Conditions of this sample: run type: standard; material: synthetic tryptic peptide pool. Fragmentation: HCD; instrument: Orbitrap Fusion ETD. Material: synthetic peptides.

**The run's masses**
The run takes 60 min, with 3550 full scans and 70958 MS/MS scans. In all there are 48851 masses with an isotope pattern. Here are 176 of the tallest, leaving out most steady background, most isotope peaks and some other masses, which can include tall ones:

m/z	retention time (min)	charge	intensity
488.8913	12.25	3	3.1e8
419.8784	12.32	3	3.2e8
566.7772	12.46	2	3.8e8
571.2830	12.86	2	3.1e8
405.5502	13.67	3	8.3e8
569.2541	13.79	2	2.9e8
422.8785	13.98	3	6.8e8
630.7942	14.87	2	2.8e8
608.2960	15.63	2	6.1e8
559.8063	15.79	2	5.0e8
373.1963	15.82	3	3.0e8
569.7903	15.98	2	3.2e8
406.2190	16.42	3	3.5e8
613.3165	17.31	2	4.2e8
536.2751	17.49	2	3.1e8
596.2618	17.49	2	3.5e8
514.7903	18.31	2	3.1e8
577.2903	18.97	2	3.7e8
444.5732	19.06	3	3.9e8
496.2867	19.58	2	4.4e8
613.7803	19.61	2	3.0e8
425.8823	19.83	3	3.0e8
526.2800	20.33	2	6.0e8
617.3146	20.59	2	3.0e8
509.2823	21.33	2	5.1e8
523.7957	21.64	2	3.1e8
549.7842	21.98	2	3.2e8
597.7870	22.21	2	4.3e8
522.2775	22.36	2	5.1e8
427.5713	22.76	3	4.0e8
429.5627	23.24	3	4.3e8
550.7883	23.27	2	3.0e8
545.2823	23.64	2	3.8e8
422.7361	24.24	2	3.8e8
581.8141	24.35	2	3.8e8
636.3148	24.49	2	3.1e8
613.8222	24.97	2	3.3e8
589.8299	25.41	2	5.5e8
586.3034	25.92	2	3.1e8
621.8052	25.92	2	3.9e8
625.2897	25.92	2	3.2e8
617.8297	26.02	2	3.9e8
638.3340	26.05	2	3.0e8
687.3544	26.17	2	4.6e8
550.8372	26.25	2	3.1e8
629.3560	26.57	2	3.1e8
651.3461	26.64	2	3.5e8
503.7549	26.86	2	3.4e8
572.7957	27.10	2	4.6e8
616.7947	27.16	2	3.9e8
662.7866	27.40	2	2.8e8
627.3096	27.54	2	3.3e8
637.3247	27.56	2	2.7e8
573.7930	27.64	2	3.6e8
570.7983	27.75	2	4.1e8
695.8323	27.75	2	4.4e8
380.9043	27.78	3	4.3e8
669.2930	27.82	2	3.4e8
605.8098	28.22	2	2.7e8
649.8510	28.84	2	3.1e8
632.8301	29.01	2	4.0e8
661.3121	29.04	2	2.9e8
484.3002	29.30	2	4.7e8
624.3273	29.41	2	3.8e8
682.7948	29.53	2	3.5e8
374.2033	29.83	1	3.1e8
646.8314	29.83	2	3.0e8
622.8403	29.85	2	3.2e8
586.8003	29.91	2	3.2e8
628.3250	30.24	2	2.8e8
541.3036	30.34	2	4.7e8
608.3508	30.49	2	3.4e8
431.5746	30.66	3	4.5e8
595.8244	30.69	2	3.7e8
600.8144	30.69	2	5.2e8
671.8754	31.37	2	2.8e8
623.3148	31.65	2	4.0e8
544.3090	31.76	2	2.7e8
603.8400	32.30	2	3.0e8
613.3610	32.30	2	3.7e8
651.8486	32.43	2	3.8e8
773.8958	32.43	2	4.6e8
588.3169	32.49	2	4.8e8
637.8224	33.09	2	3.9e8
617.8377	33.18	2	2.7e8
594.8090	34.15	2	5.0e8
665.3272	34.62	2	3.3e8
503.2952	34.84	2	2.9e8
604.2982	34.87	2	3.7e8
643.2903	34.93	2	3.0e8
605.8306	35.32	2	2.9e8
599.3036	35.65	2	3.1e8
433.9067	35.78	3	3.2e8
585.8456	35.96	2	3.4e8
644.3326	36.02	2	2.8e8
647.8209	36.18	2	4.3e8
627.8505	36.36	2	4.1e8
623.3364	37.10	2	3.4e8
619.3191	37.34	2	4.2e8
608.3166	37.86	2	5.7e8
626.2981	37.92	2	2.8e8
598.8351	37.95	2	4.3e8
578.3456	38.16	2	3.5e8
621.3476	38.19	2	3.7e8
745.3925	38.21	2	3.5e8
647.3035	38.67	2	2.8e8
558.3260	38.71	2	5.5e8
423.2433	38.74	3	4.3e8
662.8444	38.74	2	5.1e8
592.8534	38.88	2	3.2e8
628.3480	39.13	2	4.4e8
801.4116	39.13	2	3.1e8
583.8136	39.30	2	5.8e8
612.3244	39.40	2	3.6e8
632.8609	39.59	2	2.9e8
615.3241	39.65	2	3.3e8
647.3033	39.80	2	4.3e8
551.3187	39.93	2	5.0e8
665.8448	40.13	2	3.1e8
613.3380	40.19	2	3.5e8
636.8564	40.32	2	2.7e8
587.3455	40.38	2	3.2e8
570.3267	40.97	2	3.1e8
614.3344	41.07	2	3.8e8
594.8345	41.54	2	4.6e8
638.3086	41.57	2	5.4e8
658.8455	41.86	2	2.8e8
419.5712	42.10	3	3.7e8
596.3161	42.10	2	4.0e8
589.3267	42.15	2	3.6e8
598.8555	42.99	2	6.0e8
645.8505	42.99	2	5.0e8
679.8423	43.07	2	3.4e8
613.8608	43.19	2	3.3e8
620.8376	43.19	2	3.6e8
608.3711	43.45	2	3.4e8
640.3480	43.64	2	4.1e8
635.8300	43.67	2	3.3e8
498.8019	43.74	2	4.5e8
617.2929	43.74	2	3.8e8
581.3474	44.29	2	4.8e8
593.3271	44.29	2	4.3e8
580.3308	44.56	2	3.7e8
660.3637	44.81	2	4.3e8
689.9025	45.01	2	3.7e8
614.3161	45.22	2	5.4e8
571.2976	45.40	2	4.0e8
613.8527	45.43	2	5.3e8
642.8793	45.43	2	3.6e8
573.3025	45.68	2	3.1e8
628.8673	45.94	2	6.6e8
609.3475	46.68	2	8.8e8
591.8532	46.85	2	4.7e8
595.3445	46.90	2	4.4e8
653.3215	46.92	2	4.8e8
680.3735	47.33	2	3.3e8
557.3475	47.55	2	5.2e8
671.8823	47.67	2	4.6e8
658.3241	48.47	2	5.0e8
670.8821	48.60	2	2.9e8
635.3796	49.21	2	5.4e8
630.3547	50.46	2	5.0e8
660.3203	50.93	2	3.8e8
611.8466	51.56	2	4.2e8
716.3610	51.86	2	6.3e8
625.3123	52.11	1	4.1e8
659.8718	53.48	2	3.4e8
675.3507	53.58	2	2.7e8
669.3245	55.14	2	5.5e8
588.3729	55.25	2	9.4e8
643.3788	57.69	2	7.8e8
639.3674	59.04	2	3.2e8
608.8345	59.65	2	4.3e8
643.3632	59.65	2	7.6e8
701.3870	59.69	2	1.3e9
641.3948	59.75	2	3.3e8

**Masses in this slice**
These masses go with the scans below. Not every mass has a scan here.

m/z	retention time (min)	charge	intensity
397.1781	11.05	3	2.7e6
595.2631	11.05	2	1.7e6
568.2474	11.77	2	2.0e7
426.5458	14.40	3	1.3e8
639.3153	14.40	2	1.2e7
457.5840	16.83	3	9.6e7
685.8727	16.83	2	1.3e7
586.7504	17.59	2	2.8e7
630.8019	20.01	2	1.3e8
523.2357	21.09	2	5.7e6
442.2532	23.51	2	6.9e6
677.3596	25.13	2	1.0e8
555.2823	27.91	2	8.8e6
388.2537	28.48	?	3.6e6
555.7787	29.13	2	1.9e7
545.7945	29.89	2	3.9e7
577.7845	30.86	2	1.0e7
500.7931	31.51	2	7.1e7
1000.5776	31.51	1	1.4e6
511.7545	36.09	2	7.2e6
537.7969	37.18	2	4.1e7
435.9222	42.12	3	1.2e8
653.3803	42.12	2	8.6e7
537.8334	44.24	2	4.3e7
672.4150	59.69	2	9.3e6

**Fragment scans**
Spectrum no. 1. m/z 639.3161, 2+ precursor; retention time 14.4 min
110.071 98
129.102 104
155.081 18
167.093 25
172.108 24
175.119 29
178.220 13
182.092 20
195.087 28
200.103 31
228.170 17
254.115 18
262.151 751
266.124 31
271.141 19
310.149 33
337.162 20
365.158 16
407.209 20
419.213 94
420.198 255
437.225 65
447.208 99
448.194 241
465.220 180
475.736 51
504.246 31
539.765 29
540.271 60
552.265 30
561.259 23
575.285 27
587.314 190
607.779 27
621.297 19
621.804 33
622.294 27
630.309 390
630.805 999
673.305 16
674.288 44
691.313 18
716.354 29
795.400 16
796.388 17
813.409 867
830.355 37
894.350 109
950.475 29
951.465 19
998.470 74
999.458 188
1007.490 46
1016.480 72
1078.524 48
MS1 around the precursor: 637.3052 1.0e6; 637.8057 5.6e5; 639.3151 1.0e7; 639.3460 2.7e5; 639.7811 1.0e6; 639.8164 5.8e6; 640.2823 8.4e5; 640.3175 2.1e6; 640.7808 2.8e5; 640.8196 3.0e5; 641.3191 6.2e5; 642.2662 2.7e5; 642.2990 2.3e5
Assignments: 175.119 [y1], 262.151 [y2], 587.314 [y5], 716.354 [y6], 813.409 [y7], 407.209 [y7++], 950.475 [y8], 475.736 [y8++], 1007.490 [y9], 504.246 [y9++], 1078.524 [y10], 539.765 [y10++], 575.285 [y11++], 200.103 [b2], 271.141 [b3], 465.220 [b5], 691.313 [b7], 1016.480 [b10], 552.265 [b11++], 795.400 [y7-H2O], 796.388 [y7-NH3], 182.092 [b2-H2O], 254.115 [b3-NH3], 310.149 [b4-H2O], 447.208 [b5-H2O], 448.194 [b5-NH3], 673.305 [b7-H2O], 674.288 [b7-NH3], 998.470 [b10-H2O], 999.458 [b10-NH3], 172.108 [a2], 437.225 [a5], 630.309 [prec-H2O++], 630.805 [prec-NH3++], 167.093 [int GH-CO], 195.087 [int GH], 266.124 [int AGH], 337.162 [int AAGH], 110.071 [H immonium], 951.465 [y8 13C]
Leading candidate: QAAGHPEPLDSR
Match probability: 0.99
Also possible: n/a

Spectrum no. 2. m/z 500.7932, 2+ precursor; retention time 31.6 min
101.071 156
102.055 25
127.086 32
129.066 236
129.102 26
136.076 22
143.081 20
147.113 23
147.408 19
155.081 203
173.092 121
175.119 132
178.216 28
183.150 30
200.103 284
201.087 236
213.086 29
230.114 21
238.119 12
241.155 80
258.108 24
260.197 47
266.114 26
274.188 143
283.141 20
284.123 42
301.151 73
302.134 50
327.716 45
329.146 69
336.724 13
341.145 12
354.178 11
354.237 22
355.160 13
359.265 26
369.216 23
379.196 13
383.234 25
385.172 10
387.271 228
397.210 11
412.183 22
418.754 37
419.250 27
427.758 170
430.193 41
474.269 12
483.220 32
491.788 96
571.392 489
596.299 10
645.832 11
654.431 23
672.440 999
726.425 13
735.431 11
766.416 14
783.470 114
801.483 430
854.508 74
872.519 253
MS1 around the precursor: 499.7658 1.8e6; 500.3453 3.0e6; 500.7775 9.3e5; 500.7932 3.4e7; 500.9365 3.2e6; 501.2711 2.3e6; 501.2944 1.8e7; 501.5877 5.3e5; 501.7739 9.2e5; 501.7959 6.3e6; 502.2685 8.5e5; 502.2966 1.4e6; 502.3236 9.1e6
Assignments: 175.119 [y1], 274.188 [y2], 387.271 [y3], 571.392 [y5], 672.440 [y6], 336.724 [y6++], 801.483 [y7], 872.519 [y8], 129.066 [b2], 200.103 [b3], 329.146 [b4], 430.193 [b5], 654.431 [y6-H2O], 327.716 [y6-H2O++], 783.470 [y7-H2O], 854.508 [y8-H2O], 427.758 [y8-H2O++], 412.183 [b5-H2O], 483.220 [b6-H2O], 596.299 [b7-H2O], 101.071 [a2], 301.151 [a4], 491.788 [prec-H2O++], 143.081 [int AA], 155.081 [int TA-H2O], 173.092 [int TA], 201.087 [int AE], 284.123 [int AET-H2O], 302.134 [int AET], 102.055 [E immonium]
Leading candidate: GAAETALLVR
Match probability: 0.99
Also possible: n/a

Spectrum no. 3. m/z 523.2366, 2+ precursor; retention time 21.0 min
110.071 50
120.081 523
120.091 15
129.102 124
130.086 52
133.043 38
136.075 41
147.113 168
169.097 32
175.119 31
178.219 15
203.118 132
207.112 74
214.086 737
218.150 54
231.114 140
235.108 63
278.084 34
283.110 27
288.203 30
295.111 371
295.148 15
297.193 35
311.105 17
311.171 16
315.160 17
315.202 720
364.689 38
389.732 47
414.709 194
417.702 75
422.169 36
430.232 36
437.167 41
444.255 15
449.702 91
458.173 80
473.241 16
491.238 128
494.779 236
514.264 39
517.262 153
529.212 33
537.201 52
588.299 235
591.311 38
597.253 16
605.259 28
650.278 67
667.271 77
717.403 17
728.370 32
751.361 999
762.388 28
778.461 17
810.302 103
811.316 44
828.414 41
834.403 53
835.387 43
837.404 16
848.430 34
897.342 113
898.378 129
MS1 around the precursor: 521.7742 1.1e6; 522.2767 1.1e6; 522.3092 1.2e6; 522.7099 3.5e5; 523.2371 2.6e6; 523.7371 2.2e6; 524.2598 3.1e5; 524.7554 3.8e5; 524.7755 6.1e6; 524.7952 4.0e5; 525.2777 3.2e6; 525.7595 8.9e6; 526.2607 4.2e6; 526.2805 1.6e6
Assignments: 147.113 [y1], 218.150 [y2], 315.202 [y3], 430.232 [y4], 517.262 [y5], 588.299 [y6], 751.361 [y7], 449.702 [y8++], 295.111 [b2], 458.173 [b3], 529.212 [b4], 129.102 [y1-H2O], 130.086 [y1-NH3], 297.193 [y3-H2O], 834.403 [y8-CH4SO], 417.702 [y8-CH4SO++], 231.114 [b2-CH4SO], 667.271 [b6-CH4SO], 491.238 [prec-CH4SO++], 169.097 [int PA], 207.112 [int YA-CO], 235.108 [int YA], 283.110 [int M[+15.9949]Y-CO], 311.105 [int M[+15.9949]Y], 437.167 [int YASD], 120.081 [F immonium], 136.075 [Y immonium]
Leading candidate: FM[+15.9949]YASDPAK
Match probability: 0.99
Also possible: n/a

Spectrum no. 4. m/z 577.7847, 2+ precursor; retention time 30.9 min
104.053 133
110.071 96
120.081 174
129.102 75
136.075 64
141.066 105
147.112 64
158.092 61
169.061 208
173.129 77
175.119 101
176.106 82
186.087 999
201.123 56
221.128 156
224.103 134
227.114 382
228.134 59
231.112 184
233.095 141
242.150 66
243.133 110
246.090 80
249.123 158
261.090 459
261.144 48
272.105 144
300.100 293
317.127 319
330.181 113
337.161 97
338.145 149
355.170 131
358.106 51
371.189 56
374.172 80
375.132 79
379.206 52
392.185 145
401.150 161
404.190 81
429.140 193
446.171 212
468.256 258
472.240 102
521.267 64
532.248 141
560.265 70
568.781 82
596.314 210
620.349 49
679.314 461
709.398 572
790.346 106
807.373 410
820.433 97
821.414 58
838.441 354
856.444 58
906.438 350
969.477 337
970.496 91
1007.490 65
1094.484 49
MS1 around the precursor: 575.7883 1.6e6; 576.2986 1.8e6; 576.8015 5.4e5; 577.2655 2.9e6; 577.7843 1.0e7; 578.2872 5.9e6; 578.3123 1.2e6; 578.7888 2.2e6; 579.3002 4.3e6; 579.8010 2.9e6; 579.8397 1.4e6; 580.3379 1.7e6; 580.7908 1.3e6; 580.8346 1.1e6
Assignments: 227.114 [y2], 355.170 [y3], 468.256 [y4], 596.314 [y5], 709.398 [y6], 838.441 [y7], 969.477 [y8], 186.087 [b2], 317.127 [b3], 446.171 [b4], 337.161 [y3-H2O], 338.145 [y3-NH3], 820.433 [y7-H2O], 821.414 [y7-NH3], 169.061 [b2-NH3], 300.100 [b3-NH3], 429.140 [b4-NH3], 158.092 [a2], 568.781 [prec-H2O++], 233.095 [int ME-CO], 242.150 [int LQ], 243.133 [int EL], 246.090 [int NM], 261.090 [int ME], 371.189 [int ELQ], 374.172 [int MEL], 375.132 [int NME], 379.206 [int LQH], 104.053 [M immonium], 110.071 [H immonium], 970.496 [y8 13C]
Leading candidate: ANMELQLQHA
Match probability: 0.99
Also possible: n/a

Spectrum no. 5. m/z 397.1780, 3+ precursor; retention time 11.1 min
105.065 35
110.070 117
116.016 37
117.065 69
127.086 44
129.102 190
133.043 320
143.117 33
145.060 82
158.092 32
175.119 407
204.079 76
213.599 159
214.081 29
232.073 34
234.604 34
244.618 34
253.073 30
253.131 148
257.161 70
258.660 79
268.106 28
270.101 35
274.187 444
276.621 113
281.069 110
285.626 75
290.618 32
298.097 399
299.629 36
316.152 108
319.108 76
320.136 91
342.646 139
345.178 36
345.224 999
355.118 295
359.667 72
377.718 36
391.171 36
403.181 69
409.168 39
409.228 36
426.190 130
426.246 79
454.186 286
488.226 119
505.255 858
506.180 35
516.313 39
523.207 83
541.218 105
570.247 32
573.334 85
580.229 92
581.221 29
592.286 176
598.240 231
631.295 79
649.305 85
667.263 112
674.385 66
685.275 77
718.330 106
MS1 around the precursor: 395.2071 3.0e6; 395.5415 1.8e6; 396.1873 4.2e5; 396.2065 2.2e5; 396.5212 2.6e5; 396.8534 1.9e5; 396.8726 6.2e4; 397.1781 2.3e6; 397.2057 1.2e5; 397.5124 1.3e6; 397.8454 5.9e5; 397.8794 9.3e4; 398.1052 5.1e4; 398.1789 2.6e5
Assignments: 175.119 [y1], 274.187 [y2], 345.224 [y3], 505.255 [y4], 253.131 [y4++], 592.286 [y5], 649.305 [y6], 298.097 [b2], 355.118 [b3], 454.186 [b4], 541.218 [b5], 598.240 [b6], 685.275 [b7], 158.092 [y1-NH3], 257.161 [y2-NH3], 488.226 [y4-NH3], 244.618 [y4-NH3++], 631.295 [y6-H2O], 316.152 [y6-H2O++], 718.330 [y7-H2O], 359.667 [y7-H2O++], 523.207 [b5-H2O], 580.229 [b6-H2O], 290.618 [b6-H2O++], 667.263 [b7-H2O], 133.043 [a1], 270.101 [a2], 426.190 [a4], 570.247 [a6], 391.171 [prec-H2O+++], 117.065 [int SG-CO], 145.060 [int SG], 204.079 [int C[+57.0215]A-CO], 232.073 [int C[+57.0215]A], 319.108 [int SC[+57.0215]A], 110.070 [H immonium]
Leading candidate: C[+57.0215]HGVSGSC[+57.0215]AVR
Match probability: 0.99
Also possible: n/a

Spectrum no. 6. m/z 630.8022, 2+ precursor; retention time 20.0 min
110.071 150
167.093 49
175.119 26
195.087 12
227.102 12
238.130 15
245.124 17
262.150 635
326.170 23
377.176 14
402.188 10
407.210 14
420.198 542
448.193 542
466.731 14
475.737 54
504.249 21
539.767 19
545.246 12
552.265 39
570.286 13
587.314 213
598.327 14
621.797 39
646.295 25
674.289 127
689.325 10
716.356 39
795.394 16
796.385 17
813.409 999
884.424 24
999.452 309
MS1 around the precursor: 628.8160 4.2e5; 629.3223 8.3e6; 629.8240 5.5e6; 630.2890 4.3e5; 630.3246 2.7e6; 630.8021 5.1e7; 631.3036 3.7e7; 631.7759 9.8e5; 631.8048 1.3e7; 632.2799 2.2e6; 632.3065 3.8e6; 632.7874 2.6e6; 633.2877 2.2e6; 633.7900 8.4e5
Compared with scan 1, this peptide measures about 17.03 Da lighter. Shared peaks include that scan's y2, y5, y6, y7, y7++, y8++, y9++ and y10++. Moved by the same mass: that scan's b5 to 448.193, b7 to 674.289, b10 to 999.452.
Assignments: 175.119 [y1], 262.150 [y2], 377.176 [y3], 587.314 [y5], 716.356 [y6], 813.409 [y7], 407.210 [y7++], 475.737 [y8++], 504.249 [y9++], 539.767 [y10++], 448.193 [b5], 545.246 [b6], 674.289 [b7], 884.424 [b9], 999.452 [b10], 245.124 [y2-NH3], 570.286 [y5-NH3], 795.394 [y7-H2O], 796.385 [y7-NH3], 466.731 [y8-H2O++], 420.198 [a5], 646.295 [a7], 621.797 [prec-H2O++], 167.093 [int GH-CO], 195.087 [int GH], 227.102 [int PE], 326.170 [int PLD], 552.265 [int PEPLD], 110.071 [H immonium]
Leading candidate: [-17.0265]-QAAGHPEPLDSR
Match probability: 0.99
Also possible: n/a

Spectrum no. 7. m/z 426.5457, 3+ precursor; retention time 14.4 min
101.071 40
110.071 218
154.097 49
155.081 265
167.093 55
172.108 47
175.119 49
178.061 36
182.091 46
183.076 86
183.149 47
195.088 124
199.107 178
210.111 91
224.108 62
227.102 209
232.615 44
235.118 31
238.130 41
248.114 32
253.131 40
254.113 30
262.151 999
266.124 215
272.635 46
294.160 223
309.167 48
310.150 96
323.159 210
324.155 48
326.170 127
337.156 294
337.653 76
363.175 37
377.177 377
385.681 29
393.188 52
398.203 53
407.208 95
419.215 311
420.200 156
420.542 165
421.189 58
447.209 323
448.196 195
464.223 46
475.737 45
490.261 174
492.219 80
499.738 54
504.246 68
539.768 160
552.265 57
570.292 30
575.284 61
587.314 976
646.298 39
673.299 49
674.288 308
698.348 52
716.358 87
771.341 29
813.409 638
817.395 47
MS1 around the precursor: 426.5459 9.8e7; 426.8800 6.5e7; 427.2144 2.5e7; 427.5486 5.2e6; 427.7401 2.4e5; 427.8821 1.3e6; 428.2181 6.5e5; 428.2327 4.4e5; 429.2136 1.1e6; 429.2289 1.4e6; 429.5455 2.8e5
The same neutral mass as scan 1, at another charge and at about the same time. The peaks in common include scan 1's y5, y6, y7, y7++, y8++, y9++, y10++ and y11++.
Assignments: 175.119 [y1], 262.151 [y2], 377.177 [y3], 490.261 [y4], 587.314 [y5], 294.160 [y5++], 716.358 [y6], 813.409 [y7], 407.208 [y7++], 475.737 [y8++], 504.246 [y9++], 539.768 [y10++], 575.284 [y11++], 570.292 [y5-NH3], 698.348 [y6-H2O], 398.203 [y7-H2O++], 182.091 [b2-H2O], 183.076 [b2-NH3], 253.131 [b3-H2O], 254.113 [b3-NH3], 310.150 [b4-H2O], 447.209 [b5-H2O], 448.196 [b5-NH3], 224.108 [b5-H2O++], 272.635 [b6-H2O++], 673.299 [b7-H2O], 674.288 [b7-NH3], 337.156 [b7-H2O++], 771.341 [b8-NH3], 385.681 [b8-H2O++], 499.738 [b10-H2O++], 101.071 [a1], 172.108 [a2], 420.542 [prec-H2O+++], 167.093 [int GH-CO], 195.088 [int GH], 199.107 [int PE-CO], 227.102 [int PE], 235.118 [int HP], 266.124 [int AGH], 324.155 [int PEP], 326.170 [int PLD], 363.175 [int AGHP], 421.189 [int GHPE], 552.265 [int PEPLD], 110.071 [H immonium], 337.653 [b7-H2O++ 13C]
Leading candidate: QAAGHPEPLDSR
Match probability: 0.99
Also possible: n/a

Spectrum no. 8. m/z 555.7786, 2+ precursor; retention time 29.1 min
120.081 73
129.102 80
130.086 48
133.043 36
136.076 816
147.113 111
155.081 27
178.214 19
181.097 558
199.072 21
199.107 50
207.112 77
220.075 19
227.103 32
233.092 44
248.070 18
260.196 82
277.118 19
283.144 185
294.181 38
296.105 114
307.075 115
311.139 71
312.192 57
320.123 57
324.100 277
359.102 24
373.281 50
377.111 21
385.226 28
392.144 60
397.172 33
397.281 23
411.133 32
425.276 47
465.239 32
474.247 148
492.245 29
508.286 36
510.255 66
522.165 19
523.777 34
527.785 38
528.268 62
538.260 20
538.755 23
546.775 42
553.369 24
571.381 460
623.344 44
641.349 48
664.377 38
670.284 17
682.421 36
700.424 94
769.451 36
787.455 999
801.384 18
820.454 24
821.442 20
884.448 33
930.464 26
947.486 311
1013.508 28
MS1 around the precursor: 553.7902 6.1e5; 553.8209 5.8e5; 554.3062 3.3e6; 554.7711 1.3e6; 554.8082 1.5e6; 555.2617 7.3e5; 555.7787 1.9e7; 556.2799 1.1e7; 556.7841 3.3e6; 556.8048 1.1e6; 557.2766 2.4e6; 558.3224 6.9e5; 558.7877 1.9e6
Assignments: 147.113 [y1], 260.196 [y2], 373.281 [y3], 571.381 [y5], 700.424 [y6], 787.455 [y7], 947.486 [y8], 474.247 [y8++], 324.100 [b2], 411.133 [b3], 129.102 [y1-H2O], 130.086 [y1-NH3], 553.369 [y5-H2O], 769.451 [y7-H2O], 385.226 [y7-H2O++], 930.464 [y8-NH3], 465.239 [y8-H2O++], 522.165 [b4-H2O], 296.105 [a2], 546.775 [prec-H2O++], 181.097 [int PT-H2O], 199.107 [int PT], 220.075 [int C[+57.0215]S-CO], 227.103 [int EP], 248.070 [int C[+57.0215]S], 294.181 [int PTL-H2O], 312.192 [int PTL], 359.102 [int C[+57.0215]SE-H2O], 377.111 [int C[+57.0215]SE], 425.276 [int PTLL], 133.043 [C(cam) immonium], 136.076 [Y immonium]
Leading candidate: YC[+57.0215]SEPTLLK
Match probability: 0.99
Also possible: n/a

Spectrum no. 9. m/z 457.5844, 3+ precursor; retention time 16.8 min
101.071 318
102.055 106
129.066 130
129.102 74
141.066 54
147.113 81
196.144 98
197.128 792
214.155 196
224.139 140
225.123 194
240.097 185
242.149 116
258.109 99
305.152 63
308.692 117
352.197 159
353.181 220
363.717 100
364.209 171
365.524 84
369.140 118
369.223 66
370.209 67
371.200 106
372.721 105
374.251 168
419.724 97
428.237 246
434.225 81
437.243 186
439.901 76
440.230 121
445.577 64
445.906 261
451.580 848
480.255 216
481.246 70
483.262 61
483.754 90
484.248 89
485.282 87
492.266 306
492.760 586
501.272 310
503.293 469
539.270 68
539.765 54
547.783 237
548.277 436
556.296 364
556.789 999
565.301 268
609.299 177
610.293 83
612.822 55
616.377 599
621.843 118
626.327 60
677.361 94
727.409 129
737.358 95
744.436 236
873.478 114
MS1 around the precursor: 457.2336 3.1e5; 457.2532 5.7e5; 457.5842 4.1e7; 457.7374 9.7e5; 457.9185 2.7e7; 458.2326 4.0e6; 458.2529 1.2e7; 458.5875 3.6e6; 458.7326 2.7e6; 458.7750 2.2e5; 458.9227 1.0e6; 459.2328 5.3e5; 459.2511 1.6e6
Assignments: 147.113 [y1], 374.251 [y3], 503.293 [y4], 616.377 [y5], 308.692 [y5++], 744.436 [y6], 372.721 [y6++], 873.478 [y7], 437.243 [y7++], 501.272 [y8++], 565.301 [y9++], 621.843 [y10++], 242.149 [b2], 370.209 [b3], 612.822 [b10++], 129.102 [y1-H2O], 485.282 [y4-H2O], 727.409 [y6-NH3], 363.717 [y6-H2O++], 364.209 [y6-NH3++], 428.237 [y7-H2O++], 492.266 [y8-H2O++], 492.760 [y8-NH3++], 556.296 [y9-H2O++], 556.789 [y9-NH3++], 224.139 [b2-H2O], 225.123 [b2-NH3], 352.197 [b3-H2O], 353.181 [b3-NH3], 480.255 [b4-H2O], 609.299 [b5-H2O], 737.358 [b6-H2O], 101.071 [a1], 214.155 [a2], 451.580 [prec-H2O+++], 240.097 [int QE-H2O], 258.109 [int QE], 102.055 [E immonium], 610.293 [b5-H2O 13C]
Leading candidate: QLQQEQLERAK
Match probability: 0.99
Also possible: n/a

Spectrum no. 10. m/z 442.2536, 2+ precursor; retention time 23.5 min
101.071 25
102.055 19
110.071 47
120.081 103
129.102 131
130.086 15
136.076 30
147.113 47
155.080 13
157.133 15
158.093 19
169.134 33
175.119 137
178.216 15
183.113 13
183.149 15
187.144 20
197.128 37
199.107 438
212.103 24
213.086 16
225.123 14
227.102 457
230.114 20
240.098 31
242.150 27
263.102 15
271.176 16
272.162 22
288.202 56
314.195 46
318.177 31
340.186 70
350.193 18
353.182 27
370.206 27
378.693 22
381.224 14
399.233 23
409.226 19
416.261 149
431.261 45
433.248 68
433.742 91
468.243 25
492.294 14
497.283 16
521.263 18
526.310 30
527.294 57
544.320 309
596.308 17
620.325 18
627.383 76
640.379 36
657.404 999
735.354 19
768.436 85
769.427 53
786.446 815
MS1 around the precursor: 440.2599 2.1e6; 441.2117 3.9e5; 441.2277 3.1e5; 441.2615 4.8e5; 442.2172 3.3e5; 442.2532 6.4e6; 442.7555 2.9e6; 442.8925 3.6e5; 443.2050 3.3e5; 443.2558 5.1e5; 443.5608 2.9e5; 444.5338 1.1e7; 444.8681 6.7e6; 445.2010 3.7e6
Assignments: 175.119 [y1], 288.202 [y2], 416.261 [y3], 544.320 [y4], 657.404 [y5], 786.446 [y6], 227.102 [b2], 340.186 [b3], 468.243 [b4], 596.308 [b5], 158.093 [y1-NH3], 271.176 [y2-NH3], 399.233 [y3-NH3], 526.310 [y4-H2O], 527.294 [y4-NH3], 640.379 [y5-NH3], 768.436 [y6-H2O], 199.107 [a2], 433.248 [prec-H2O++], 433.742 [prec-NH3++], 242.150 [int LQ], 370.206 [int LQQ], 101.071 [Q immonium], 102.055 [E immonium], 769.427 [y6-H2O 13C]
Leading candidate: PELQQLR
Match probability: 0.99
Also possible: n/a

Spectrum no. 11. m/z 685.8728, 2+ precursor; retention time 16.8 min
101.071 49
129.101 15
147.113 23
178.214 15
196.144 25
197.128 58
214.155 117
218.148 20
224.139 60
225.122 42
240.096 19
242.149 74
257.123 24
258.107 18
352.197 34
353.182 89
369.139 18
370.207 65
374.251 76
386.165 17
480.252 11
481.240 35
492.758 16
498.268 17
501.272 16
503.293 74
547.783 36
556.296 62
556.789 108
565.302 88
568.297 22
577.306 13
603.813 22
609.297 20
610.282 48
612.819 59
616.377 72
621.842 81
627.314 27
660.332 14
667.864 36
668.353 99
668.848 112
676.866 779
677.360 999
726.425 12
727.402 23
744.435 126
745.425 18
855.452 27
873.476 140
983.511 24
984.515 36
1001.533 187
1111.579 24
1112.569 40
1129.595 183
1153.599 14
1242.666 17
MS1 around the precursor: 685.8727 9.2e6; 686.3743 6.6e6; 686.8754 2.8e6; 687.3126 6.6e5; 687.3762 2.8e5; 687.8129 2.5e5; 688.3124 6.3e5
Same neutral mass as scan 9, in a different charge state and at about the same time. Shared peaks include scan 9's y3, y4, y5, y6, y7, y8++, y9++ and y10++.
Assignments: 147.113 [y1], 218.148 [y2], 374.251 [y3], 503.293 [y4], 616.377 [y5], 744.435 [y6], 873.476 [y7], 1001.533 [y8], 501.272 [y8++], 1129.595 [y9], 565.302 [y9++], 621.842 [y10++], 242.149 [b2], 370.207 [b3], 498.268 [b4], 627.314 [b5], 1153.599 [b9], 577.306 [b9++], 612.819 [b10++], 129.101 [y1-H2O], 726.425 [y6-H2O], 727.402 [y6-NH3], 984.515 [y8-NH3], 492.758 [y8-NH3++], 1111.579 [y9-H2O], 1112.569 [y9-NH3], 556.296 [y9-H2O++], 556.789 [y9-NH3++], 224.139 [b2-H2O], 225.122 [b2-NH3], 352.197 [b3-H2O], 353.182 [b3-NH3], 480.252 [b4-H2O], 481.240 [b4-NH3], 609.297 [b5-H2O], 610.282 [b5-NH3], 568.297 [b9-H2O++], 603.813 [b10-H2O++], 101.071 [a1], 214.155 [a2], 676.866 [prec-H2O++], 677.360 [prec-NH3++], 240.096 [int QE-H2O], 257.123 [int QQ], 258.107 [int QE], 386.165 [int QQE], 745.425 [y6 13C]
Leading candidate: QLQQEQLERAK
Match probability: 0.99
Also possible: n/a

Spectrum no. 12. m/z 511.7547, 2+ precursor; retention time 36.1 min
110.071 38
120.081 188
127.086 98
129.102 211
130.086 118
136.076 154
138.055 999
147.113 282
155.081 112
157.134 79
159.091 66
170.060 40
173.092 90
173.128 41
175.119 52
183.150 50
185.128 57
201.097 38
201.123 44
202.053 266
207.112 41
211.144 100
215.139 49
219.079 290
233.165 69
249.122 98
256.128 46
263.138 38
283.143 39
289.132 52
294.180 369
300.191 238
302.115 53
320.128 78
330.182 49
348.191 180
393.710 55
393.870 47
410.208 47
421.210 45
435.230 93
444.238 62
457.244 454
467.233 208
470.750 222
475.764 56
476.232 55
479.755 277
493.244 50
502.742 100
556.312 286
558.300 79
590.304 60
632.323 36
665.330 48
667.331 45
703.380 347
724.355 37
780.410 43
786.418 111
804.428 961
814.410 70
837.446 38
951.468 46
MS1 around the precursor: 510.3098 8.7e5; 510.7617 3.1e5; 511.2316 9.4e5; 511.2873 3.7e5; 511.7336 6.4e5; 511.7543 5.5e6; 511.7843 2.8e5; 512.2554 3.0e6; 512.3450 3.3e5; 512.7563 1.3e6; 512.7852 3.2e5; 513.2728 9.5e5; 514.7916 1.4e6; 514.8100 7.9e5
Assignments: 147.113 [y1], 294.180 [y2], 457.244 [y3], 556.312 [y4], 703.380 [y5], 804.428 [y6], 951.468 [y7], 476.232 [y7++], 219.079 [b2], 320.128 [b3], 129.102 [y1-H2O], 130.086 [y1-NH3], 786.418 [y6-H2O], 393.710 [y6-H2O++], 444.238 [y7-CH4SO++], 467.233 [y7-H2O++], 155.081 [b2-CH4SO], 256.128 [b3-CH4SO], 302.115 [b3-H2O], 665.330 [b6-CH4SO], 479.755 [prec-CH4SO++], 249.122 [int TF], 263.138 [int VY], 330.182 [int TFV-H2O], 348.191 [int TFV], 410.208 [int FVY], 120.081 [F immonium], 136.076 [Y immonium]
Leading candidate: AM[+15.9949]TFVYFK
Match probability: 0.99
Also possible: n/a

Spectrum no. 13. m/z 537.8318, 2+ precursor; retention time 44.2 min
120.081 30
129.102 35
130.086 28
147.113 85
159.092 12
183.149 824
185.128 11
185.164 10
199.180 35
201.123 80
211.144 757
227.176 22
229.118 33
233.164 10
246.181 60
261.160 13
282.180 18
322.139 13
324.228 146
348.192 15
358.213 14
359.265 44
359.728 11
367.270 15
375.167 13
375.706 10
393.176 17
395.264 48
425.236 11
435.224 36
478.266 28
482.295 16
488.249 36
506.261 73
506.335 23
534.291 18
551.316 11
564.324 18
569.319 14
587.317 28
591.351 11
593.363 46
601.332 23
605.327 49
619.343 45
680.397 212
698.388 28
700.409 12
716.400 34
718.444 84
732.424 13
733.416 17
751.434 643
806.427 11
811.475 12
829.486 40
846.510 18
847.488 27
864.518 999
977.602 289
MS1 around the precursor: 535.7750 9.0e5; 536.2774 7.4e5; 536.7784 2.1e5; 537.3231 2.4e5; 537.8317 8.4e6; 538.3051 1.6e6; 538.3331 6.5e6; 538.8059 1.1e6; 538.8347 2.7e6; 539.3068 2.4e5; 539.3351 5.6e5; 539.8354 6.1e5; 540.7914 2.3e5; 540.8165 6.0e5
Assignments: 147.113 [y1], 246.181 [y2], 359.265 [y3], 506.335 [y4], 593.363 [y5], 864.518 [y8], 211.144 [b2], 282.180 [b3], 482.295 [b5], 716.400 [b7], 829.486 [b8], 129.102 [y1-H2O], 130.086 [y1-NH3], 846.510 [y8-H2O], 847.488 [y8-NH3], 551.316 [b6-H2O], 698.388 [b7-H2O], 811.475 [b8-H2O], 183.149 [a2], 201.123 [int SL], 233.164 [int FL-CO], 261.160 [int FL], 348.192 [int LSF], 435.224 [int SLSF], 120.081 [F immonium]
Leading candidate: LPASLSFLVK
Match probability: 0.80
Also possible: PLASLSFLVK (prob. 0.15)

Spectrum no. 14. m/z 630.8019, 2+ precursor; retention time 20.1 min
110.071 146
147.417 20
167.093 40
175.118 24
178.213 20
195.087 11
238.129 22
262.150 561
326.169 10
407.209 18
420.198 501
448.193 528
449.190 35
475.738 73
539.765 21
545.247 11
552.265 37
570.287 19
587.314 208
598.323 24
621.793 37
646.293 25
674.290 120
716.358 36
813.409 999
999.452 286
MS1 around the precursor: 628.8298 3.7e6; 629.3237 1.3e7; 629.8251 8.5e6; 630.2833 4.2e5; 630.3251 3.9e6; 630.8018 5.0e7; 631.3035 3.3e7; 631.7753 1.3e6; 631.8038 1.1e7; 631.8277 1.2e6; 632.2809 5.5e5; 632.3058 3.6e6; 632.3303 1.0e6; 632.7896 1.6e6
Same precursor as scan 6 and at about the same time. Shared peaks include that scan's y1, y2, y5, y6, y7, y7++, y8++ and y10++.
Assignments: 175.118 [y1], 262.150 [y2], 587.314 [y5], 716.358 [y6], 813.409 [y7], 407.209 [y7++], 475.738 [y8++], 539.765 [y10++], 448.193 [b5], 545.247 [b6], 674.290 [b7], 999.452 [b10], 570.287 [y5-NH3], 420.198 [a5], 646.293 [a7], 621.793 [prec-H2O++], 167.093 [int GH-CO], 195.087 [int GH], 326.169 [int PLD], 552.265 [int PEPLD], 110.071 [H immonium], 449.190 [b5 13C]
Leading candidate: [-17.0265]-QAAGHPEPLDSR
Match probability: 0.99
Also possible: n/a

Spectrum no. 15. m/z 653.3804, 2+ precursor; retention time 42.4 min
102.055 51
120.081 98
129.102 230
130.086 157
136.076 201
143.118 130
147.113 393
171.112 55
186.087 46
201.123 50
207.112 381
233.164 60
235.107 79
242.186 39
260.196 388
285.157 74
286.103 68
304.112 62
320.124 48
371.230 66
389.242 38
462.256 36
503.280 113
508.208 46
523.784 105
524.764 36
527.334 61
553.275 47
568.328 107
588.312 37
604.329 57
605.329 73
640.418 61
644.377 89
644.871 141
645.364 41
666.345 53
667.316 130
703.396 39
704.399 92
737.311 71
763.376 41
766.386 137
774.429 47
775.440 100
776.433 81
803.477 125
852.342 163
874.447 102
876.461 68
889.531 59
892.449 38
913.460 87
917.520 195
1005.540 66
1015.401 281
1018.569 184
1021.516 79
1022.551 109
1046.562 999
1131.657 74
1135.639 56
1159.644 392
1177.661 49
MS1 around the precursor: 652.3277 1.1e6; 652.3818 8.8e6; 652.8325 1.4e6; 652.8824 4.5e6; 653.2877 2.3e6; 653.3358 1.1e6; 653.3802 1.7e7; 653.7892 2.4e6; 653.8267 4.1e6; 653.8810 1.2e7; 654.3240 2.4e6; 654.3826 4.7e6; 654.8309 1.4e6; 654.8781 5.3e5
Assignments: 147.113 [y1], 260.196 [y2], 389.242 [y3], 503.280 [y4], 666.345 [y5], 1022.551 [y8], 1135.639 [y9], 568.328 [y9++], 171.112 [b2], 371.230 [b4], 527.334 [b5], 640.418 [b6], 803.477 [b7], 917.520 [b8], 1046.562 [b9], 523.784 [b9++], 1159.644 [b10], 129.102 [y1-H2O], 130.086 [y1-NH3], 242.186 [y2-H2O], 1005.540 [y8-NH3], 143.118 [a2], 889.531 [a8], 1018.569 [a9], 1131.657 [a10], 644.377 [prec-H2O++], 644.871 [prec-NH3++], 201.123 [int IS], 102.055 [E immonium], 136.076 [Y immonium], 645.364 [prec-NH3++ 13C]
Leading candidate: GLISRIYNELK
Match probability: 0.99
Also possible: n/a

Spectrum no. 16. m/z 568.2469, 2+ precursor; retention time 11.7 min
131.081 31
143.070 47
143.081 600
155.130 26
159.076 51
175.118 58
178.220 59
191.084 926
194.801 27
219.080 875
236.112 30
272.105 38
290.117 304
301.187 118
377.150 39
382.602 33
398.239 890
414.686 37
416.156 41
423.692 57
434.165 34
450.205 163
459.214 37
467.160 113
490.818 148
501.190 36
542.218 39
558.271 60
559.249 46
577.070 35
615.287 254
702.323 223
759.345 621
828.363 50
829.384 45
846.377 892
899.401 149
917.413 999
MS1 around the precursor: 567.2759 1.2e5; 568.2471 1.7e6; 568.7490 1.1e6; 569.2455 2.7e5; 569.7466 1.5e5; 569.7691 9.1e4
Assignments: 301.187 [y3], 398.239 [y4], 558.271 [y5], 615.287 [y6], 702.323 [y7], 759.345 [y8], 846.377 [y9], 423.692 [y9++], 917.413 [y10], 459.214 [y10++], 219.080 [b2], 290.117 [b3], 377.150 [b4], 434.165 [b5], 828.363 [y9-H2O], 414.686 [y9-H2O++], 899.401 [y10-H2O], 450.205 [y10-H2O++], 272.105 [b3-H2O], 416.156 [b5-H2O], 191.084 [a2], 131.081 [int AS-CO], 159.076 [int AS]
Leading candidate: SMASGSGC[+57.0215]PPGK
Match probability: 0.99
Also possible: n/a

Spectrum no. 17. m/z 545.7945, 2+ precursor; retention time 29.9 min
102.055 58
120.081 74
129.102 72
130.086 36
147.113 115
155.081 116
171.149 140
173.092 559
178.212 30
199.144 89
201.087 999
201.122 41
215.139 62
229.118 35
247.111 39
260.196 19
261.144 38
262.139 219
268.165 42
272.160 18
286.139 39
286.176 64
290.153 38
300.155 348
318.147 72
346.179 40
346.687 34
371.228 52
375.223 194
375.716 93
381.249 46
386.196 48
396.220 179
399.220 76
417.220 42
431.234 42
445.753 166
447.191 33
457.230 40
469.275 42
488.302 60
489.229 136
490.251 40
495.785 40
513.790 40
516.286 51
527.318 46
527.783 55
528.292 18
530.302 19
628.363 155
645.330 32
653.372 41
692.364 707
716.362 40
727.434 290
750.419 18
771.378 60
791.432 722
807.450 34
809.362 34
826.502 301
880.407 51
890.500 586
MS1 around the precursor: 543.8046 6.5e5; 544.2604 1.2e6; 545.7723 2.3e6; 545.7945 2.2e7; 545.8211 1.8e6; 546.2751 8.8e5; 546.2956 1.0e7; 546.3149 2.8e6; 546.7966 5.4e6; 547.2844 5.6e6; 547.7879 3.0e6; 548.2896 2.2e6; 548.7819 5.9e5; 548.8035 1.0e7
Assignments: 147.113 [y1], 262.139 [y2], 375.223 [y3], 692.364 [y6], 346.687 [y6++], 791.432 [y7], 396.220 [y7++], 890.500 [y8], 445.753 [y8++], 201.087 [b2], 300.155 [b3], 399.220 [b4], 716.362 [b7], 129.102 [y1-H2O], 130.086 [y1-NH3], 527.318 [y5-H2O], 628.363 [y6-CH4SO], 727.434 [y7-CH4SO], 826.502 [y8-CH4SO], 173.092 [a2], 272.160 [a3], 371.228 [a4], 513.790 [prec-CH4SO++], 171.149 [int VV-CO], 199.144 [int VV], 201.122 [int EV-CO], 229.118 [int EV], 247.111 [int VM[+15.9949]], 318.147 [int M[+15.9949]GI], 346.179 [int VVM[+15.9949]], 417.220 [int VM[+15.9949]GI], 431.234 [int M[+15.9949]GII], 102.055 [E immonium]
Leading candidate: AEVVM[+15.9949]GIIDK
Match probability: 0.99
Also possible: n/a

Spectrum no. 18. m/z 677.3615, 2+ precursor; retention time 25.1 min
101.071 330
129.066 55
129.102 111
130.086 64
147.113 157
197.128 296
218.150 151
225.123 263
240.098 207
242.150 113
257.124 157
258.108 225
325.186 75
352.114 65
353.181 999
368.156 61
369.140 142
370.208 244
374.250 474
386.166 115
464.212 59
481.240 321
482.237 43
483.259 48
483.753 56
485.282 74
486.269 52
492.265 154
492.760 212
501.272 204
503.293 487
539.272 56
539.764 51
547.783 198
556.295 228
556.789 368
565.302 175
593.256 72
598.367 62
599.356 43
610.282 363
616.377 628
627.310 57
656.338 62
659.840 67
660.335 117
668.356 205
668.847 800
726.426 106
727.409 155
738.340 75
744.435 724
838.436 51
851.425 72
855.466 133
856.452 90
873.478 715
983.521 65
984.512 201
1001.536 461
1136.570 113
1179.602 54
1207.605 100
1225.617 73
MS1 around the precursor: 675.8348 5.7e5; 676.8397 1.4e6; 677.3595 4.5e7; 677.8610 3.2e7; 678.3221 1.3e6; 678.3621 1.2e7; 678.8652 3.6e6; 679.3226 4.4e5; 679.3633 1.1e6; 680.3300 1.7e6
Against scan 11, the neutral mass is about 17.02 Da lighter. The peaks in common include that scan's y3, y4, y5, y6, y7, y8, y8++ and y9++. Shifted by that mass: that scan's b2 to 225.123, b3 to 353.181, b4 to 481.240, b5 to 610.282, b9 to 1136.570.
Assignments: 147.113 [y1], 218.150 [y2], 374.250 [y3], 503.293 [y4], 616.377 [y5], 744.435 [y6], 873.478 [y7], 1001.536 [y8], 501.272 [y8++], 565.302 [y9++], 225.123 [b2], 353.181 [b3], 481.240 [b4], 610.282 [b5], 738.340 [b6], 851.425 [b7], 1136.570 [b9], 1207.605 [b10], 129.102 [y1-H2O], 130.086 [y1-NH3], 485.282 [y4-H2O], 486.269 [y4-NH3], 598.367 [y5-H2O], 599.356 [y5-NH3], 726.426 [y6-H2O], 727.409 [y6-NH3], 855.466 [y7-H2O], 856.452 [y7-NH3], 983.521 [y8-H2O], 984.512 [y8-NH3], 492.265 [y8-H2O++], 492.760 [y8-NH3++], 556.295 [y9-H2O++], 556.789 [y9-NH3++], 464.212 [b4-NH3], 593.256 [b5-NH3], 197.128 [a2], 325.186 [a3], 1179.602 [a10], 668.356 [prec-H2O++], 668.847 [prec-NH3++], 240.098 [int QE-H2O], 242.150 [int LQ], 257.124 [int QQ], 258.108 [int QE], 368.156 [int QQE-H2O], 370.208 [int LQQ], 386.166 [int QQE], 101.071 [Q immonium], 482.237 [b4 13C]
Leading candidate: [-17.0265]-QLQQEQLERAK
Match probability: 0.99
Also possible: n/a

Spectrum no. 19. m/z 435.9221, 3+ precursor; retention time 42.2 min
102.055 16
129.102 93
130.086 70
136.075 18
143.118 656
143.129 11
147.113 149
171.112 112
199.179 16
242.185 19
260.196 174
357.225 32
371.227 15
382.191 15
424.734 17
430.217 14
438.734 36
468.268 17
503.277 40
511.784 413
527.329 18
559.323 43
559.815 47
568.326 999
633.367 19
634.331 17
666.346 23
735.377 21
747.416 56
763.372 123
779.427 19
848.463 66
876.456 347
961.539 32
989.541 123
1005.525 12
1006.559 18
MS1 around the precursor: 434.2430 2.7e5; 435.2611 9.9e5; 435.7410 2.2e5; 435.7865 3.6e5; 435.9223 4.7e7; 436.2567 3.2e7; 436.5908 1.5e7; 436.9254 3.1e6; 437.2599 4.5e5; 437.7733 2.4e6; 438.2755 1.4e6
The same neutral mass as scan 15, in a different charge state and at about the same time. The peaks in common include that scan's b2, b4, b5, y1, y2, y4, y5 and y9++.
Assignments: 147.113 [y1], 260.196 [y2], 503.277 [y4], 666.346 [y5], 779.427 [y6], 468.268 [y7++], 511.784 [y8++], 568.326 [y9++], 171.112 [b2], 371.227 [b4], 527.329 [b5], 129.102 [y1-H2O], 130.086 [y1-NH3], 242.185 [y2-H2O], 1005.525 [y8-NH3], 559.323 [y9-H2O++], 559.815 [y9-NH3++], 143.118 [a2], 357.225 [int ISR], 102.055 [E immonium], 136.075 [Y immonium]
Leading candidate: GLISRIYNELK
Match probability: 0.99
Also possible: n/a

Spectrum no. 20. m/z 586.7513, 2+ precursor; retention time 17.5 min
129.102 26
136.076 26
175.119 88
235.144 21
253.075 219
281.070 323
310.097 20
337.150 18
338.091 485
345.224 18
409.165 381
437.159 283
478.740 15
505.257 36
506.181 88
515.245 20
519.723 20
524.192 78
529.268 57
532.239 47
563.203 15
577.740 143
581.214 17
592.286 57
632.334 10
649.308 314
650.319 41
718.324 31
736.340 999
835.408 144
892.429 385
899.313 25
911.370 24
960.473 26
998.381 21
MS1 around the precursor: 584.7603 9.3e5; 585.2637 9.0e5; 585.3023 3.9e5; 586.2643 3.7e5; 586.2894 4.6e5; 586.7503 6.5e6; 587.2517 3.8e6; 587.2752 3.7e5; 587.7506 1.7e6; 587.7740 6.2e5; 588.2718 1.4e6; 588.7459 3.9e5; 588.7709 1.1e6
Against scan 5, the neutral mass is about 17.02 Da lighter. Shared peaks include that scan's y1, y3, y4, y5 and y6. Moved by the same mass: that scan's b2 to 281.070, b3 to 338.091, b4 to 437.159, b5 to 524.192, b6 to 581.214.
Assignments: 175.119 [y1], 345.224 [y3], 505.257 [y4], 592.286 [y5], 649.308 [y6], 736.340 [y7], 835.408 [y8], 892.429 [y9], 515.245 [y10++], 281.070 [b2], 338.091 [b3], 437.159 [b4], 524.192 [b5], 581.214 [b6], 899.313 [b9], 998.381 [b10], 718.324 [y7-H2O], 506.181 [b5-H2O], 563.203 [b6-H2O], 253.075 [a2], 310.097 [a3], 409.165 [a4], 577.740 [prec-H2O++], 650.319 [y6 13C]
Leading candidate: C[+39.9949]HGVSGSC[+57.0215]AVR
Match probability: 0.90
Also possible: n/a

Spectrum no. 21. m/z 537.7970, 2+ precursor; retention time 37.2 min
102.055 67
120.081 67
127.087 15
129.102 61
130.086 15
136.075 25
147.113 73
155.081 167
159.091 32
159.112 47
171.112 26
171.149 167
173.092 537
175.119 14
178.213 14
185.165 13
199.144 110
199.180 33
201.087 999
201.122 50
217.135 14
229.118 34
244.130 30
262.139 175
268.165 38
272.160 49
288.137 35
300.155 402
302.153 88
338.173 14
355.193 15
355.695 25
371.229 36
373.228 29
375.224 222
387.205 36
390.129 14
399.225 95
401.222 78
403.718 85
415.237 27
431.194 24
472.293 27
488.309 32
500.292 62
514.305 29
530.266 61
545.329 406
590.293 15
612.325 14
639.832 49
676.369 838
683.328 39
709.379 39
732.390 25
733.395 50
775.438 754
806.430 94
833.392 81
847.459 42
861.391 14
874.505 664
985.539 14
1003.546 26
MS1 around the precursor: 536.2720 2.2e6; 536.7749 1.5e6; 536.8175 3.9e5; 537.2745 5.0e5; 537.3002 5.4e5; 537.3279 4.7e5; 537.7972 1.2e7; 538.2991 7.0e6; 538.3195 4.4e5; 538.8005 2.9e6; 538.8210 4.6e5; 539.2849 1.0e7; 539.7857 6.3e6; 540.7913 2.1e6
Relative to scan 17, the neutral mass is about 15.99 Da lighter. The peaks in common include that scan's b2, b3, b4, y1, y2 and y3. Moved by the same mass: scan 17's y6 to 676.369, y7 to 775.438, y8 to 874.505.
Assignments: 147.113 [y1], 262.139 [y2], 375.224 [y3], 488.309 [y4], 545.329 [y5], 676.369 [y6], 775.438 [y7], 874.505 [y8], 1003.546 [y9], 201.087 [b2], 300.155 [b3], 399.225 [b4], 530.266 [b5], 129.102 [y1-H2O], 130.086 [y1-NH3], 244.130 [y2-H2O], 985.539 [y9-H2O], 173.092 [a2], 272.160 [a3], 371.229 [a4], 171.112 [int GI], 171.149 [int VV-CO], 199.144 [int VV], 201.122 [int EV-CO], 229.118 [int EV], 288.137 [int VMG], 302.153 [int MGI], 387.205 [int VVMG], 401.222 [int VMGI], 415.237 [int MGII], 102.055 [E immonium]
Leading candidate: AEVVMGIIDK
Match probability: 0.99
Also possible: n/a

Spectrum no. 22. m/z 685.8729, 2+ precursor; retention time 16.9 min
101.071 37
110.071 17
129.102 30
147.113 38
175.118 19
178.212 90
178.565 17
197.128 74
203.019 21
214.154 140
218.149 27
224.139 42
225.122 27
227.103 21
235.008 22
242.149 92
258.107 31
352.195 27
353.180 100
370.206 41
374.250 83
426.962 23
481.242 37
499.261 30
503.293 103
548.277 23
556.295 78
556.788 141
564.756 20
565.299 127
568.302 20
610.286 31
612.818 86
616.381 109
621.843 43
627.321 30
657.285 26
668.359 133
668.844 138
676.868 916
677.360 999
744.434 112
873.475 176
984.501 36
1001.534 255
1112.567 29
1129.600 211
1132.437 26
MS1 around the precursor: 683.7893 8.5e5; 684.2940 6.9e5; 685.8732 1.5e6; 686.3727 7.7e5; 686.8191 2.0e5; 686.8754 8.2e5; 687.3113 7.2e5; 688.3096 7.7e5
The same neutral mass as scan 9, at another charge and at about the same time. Shared peaks include scan 9's y1, y3, y4, y5, y6, y7, y9++ and y10++.
Assignments: 147.113 [y1], 218.149 [y2], 374.250 [y3], 503.293 [y4], 616.381 [y5], 744.434 [y6], 873.475 [y7], 1001.534 [y8], 1129.600 [y9], 565.299 [y9++], 621.843 [y10++], 242.149 [b2], 370.206 [b3], 612.818 [b10++], 129.102 [y1-H2O], 984.501 [y8-NH3], 1112.567 [y9-NH3], 556.295 [y9-H2O++], 556.788 [y9-NH3++], 224.139 [b2-H2O], 225.122 [b2-NH3], 352.195 [b3-H2O], 353.180 [b3-NH3], 481.242 [b4-NH3], 610.286 [b5-NH3], 101.071 [a1], 214.154 [a2], 676.868 [prec-H2O++], 677.360 [prec-NH3++], 258.107 [int QE]
Leading candidate: QLQQEQLERAK
Match probability: 0.99
Also possible: n/a

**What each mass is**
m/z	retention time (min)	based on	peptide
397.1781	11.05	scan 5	C[+57.0215]HGVSGSC[+57.0215]AVR
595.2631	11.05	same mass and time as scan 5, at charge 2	C[+57.0215]HGVSGSC[+57.0215]AVR
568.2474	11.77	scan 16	SMASGSGC[+57.0215]PPGK
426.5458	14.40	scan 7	QAAGHPEPLDSR
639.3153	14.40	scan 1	QAAGHPEPLDSR
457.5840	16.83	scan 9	QLQQEQLERAK
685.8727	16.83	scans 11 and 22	QLQQEQLERAK
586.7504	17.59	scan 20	C[+39.9949]HGVSGSC[+57.0215]AVR
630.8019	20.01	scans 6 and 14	[-17.0265]-QAAGHPEPLDSR
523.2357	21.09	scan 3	FM[+15.9949]YASDPAK
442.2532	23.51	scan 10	PELQQLR
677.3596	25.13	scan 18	[-17.0265]-QLQQEQLERAK
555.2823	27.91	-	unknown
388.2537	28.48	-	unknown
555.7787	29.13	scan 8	YC[+57.0215]SEPTLLK
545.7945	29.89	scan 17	AEVVM[+15.9949]GIIDK
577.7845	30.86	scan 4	ANMELQLQHA
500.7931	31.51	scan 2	GAAETALLVR
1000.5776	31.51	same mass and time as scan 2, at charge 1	GAAETALLVR
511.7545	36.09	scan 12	AM[+15.9949]TFVYFK
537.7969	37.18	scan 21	AEVVMGIIDK
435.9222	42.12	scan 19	GLISRIYNELK
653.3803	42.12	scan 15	GLISRIYNELK
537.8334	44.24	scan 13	LPASLSFLVK (uncertain)
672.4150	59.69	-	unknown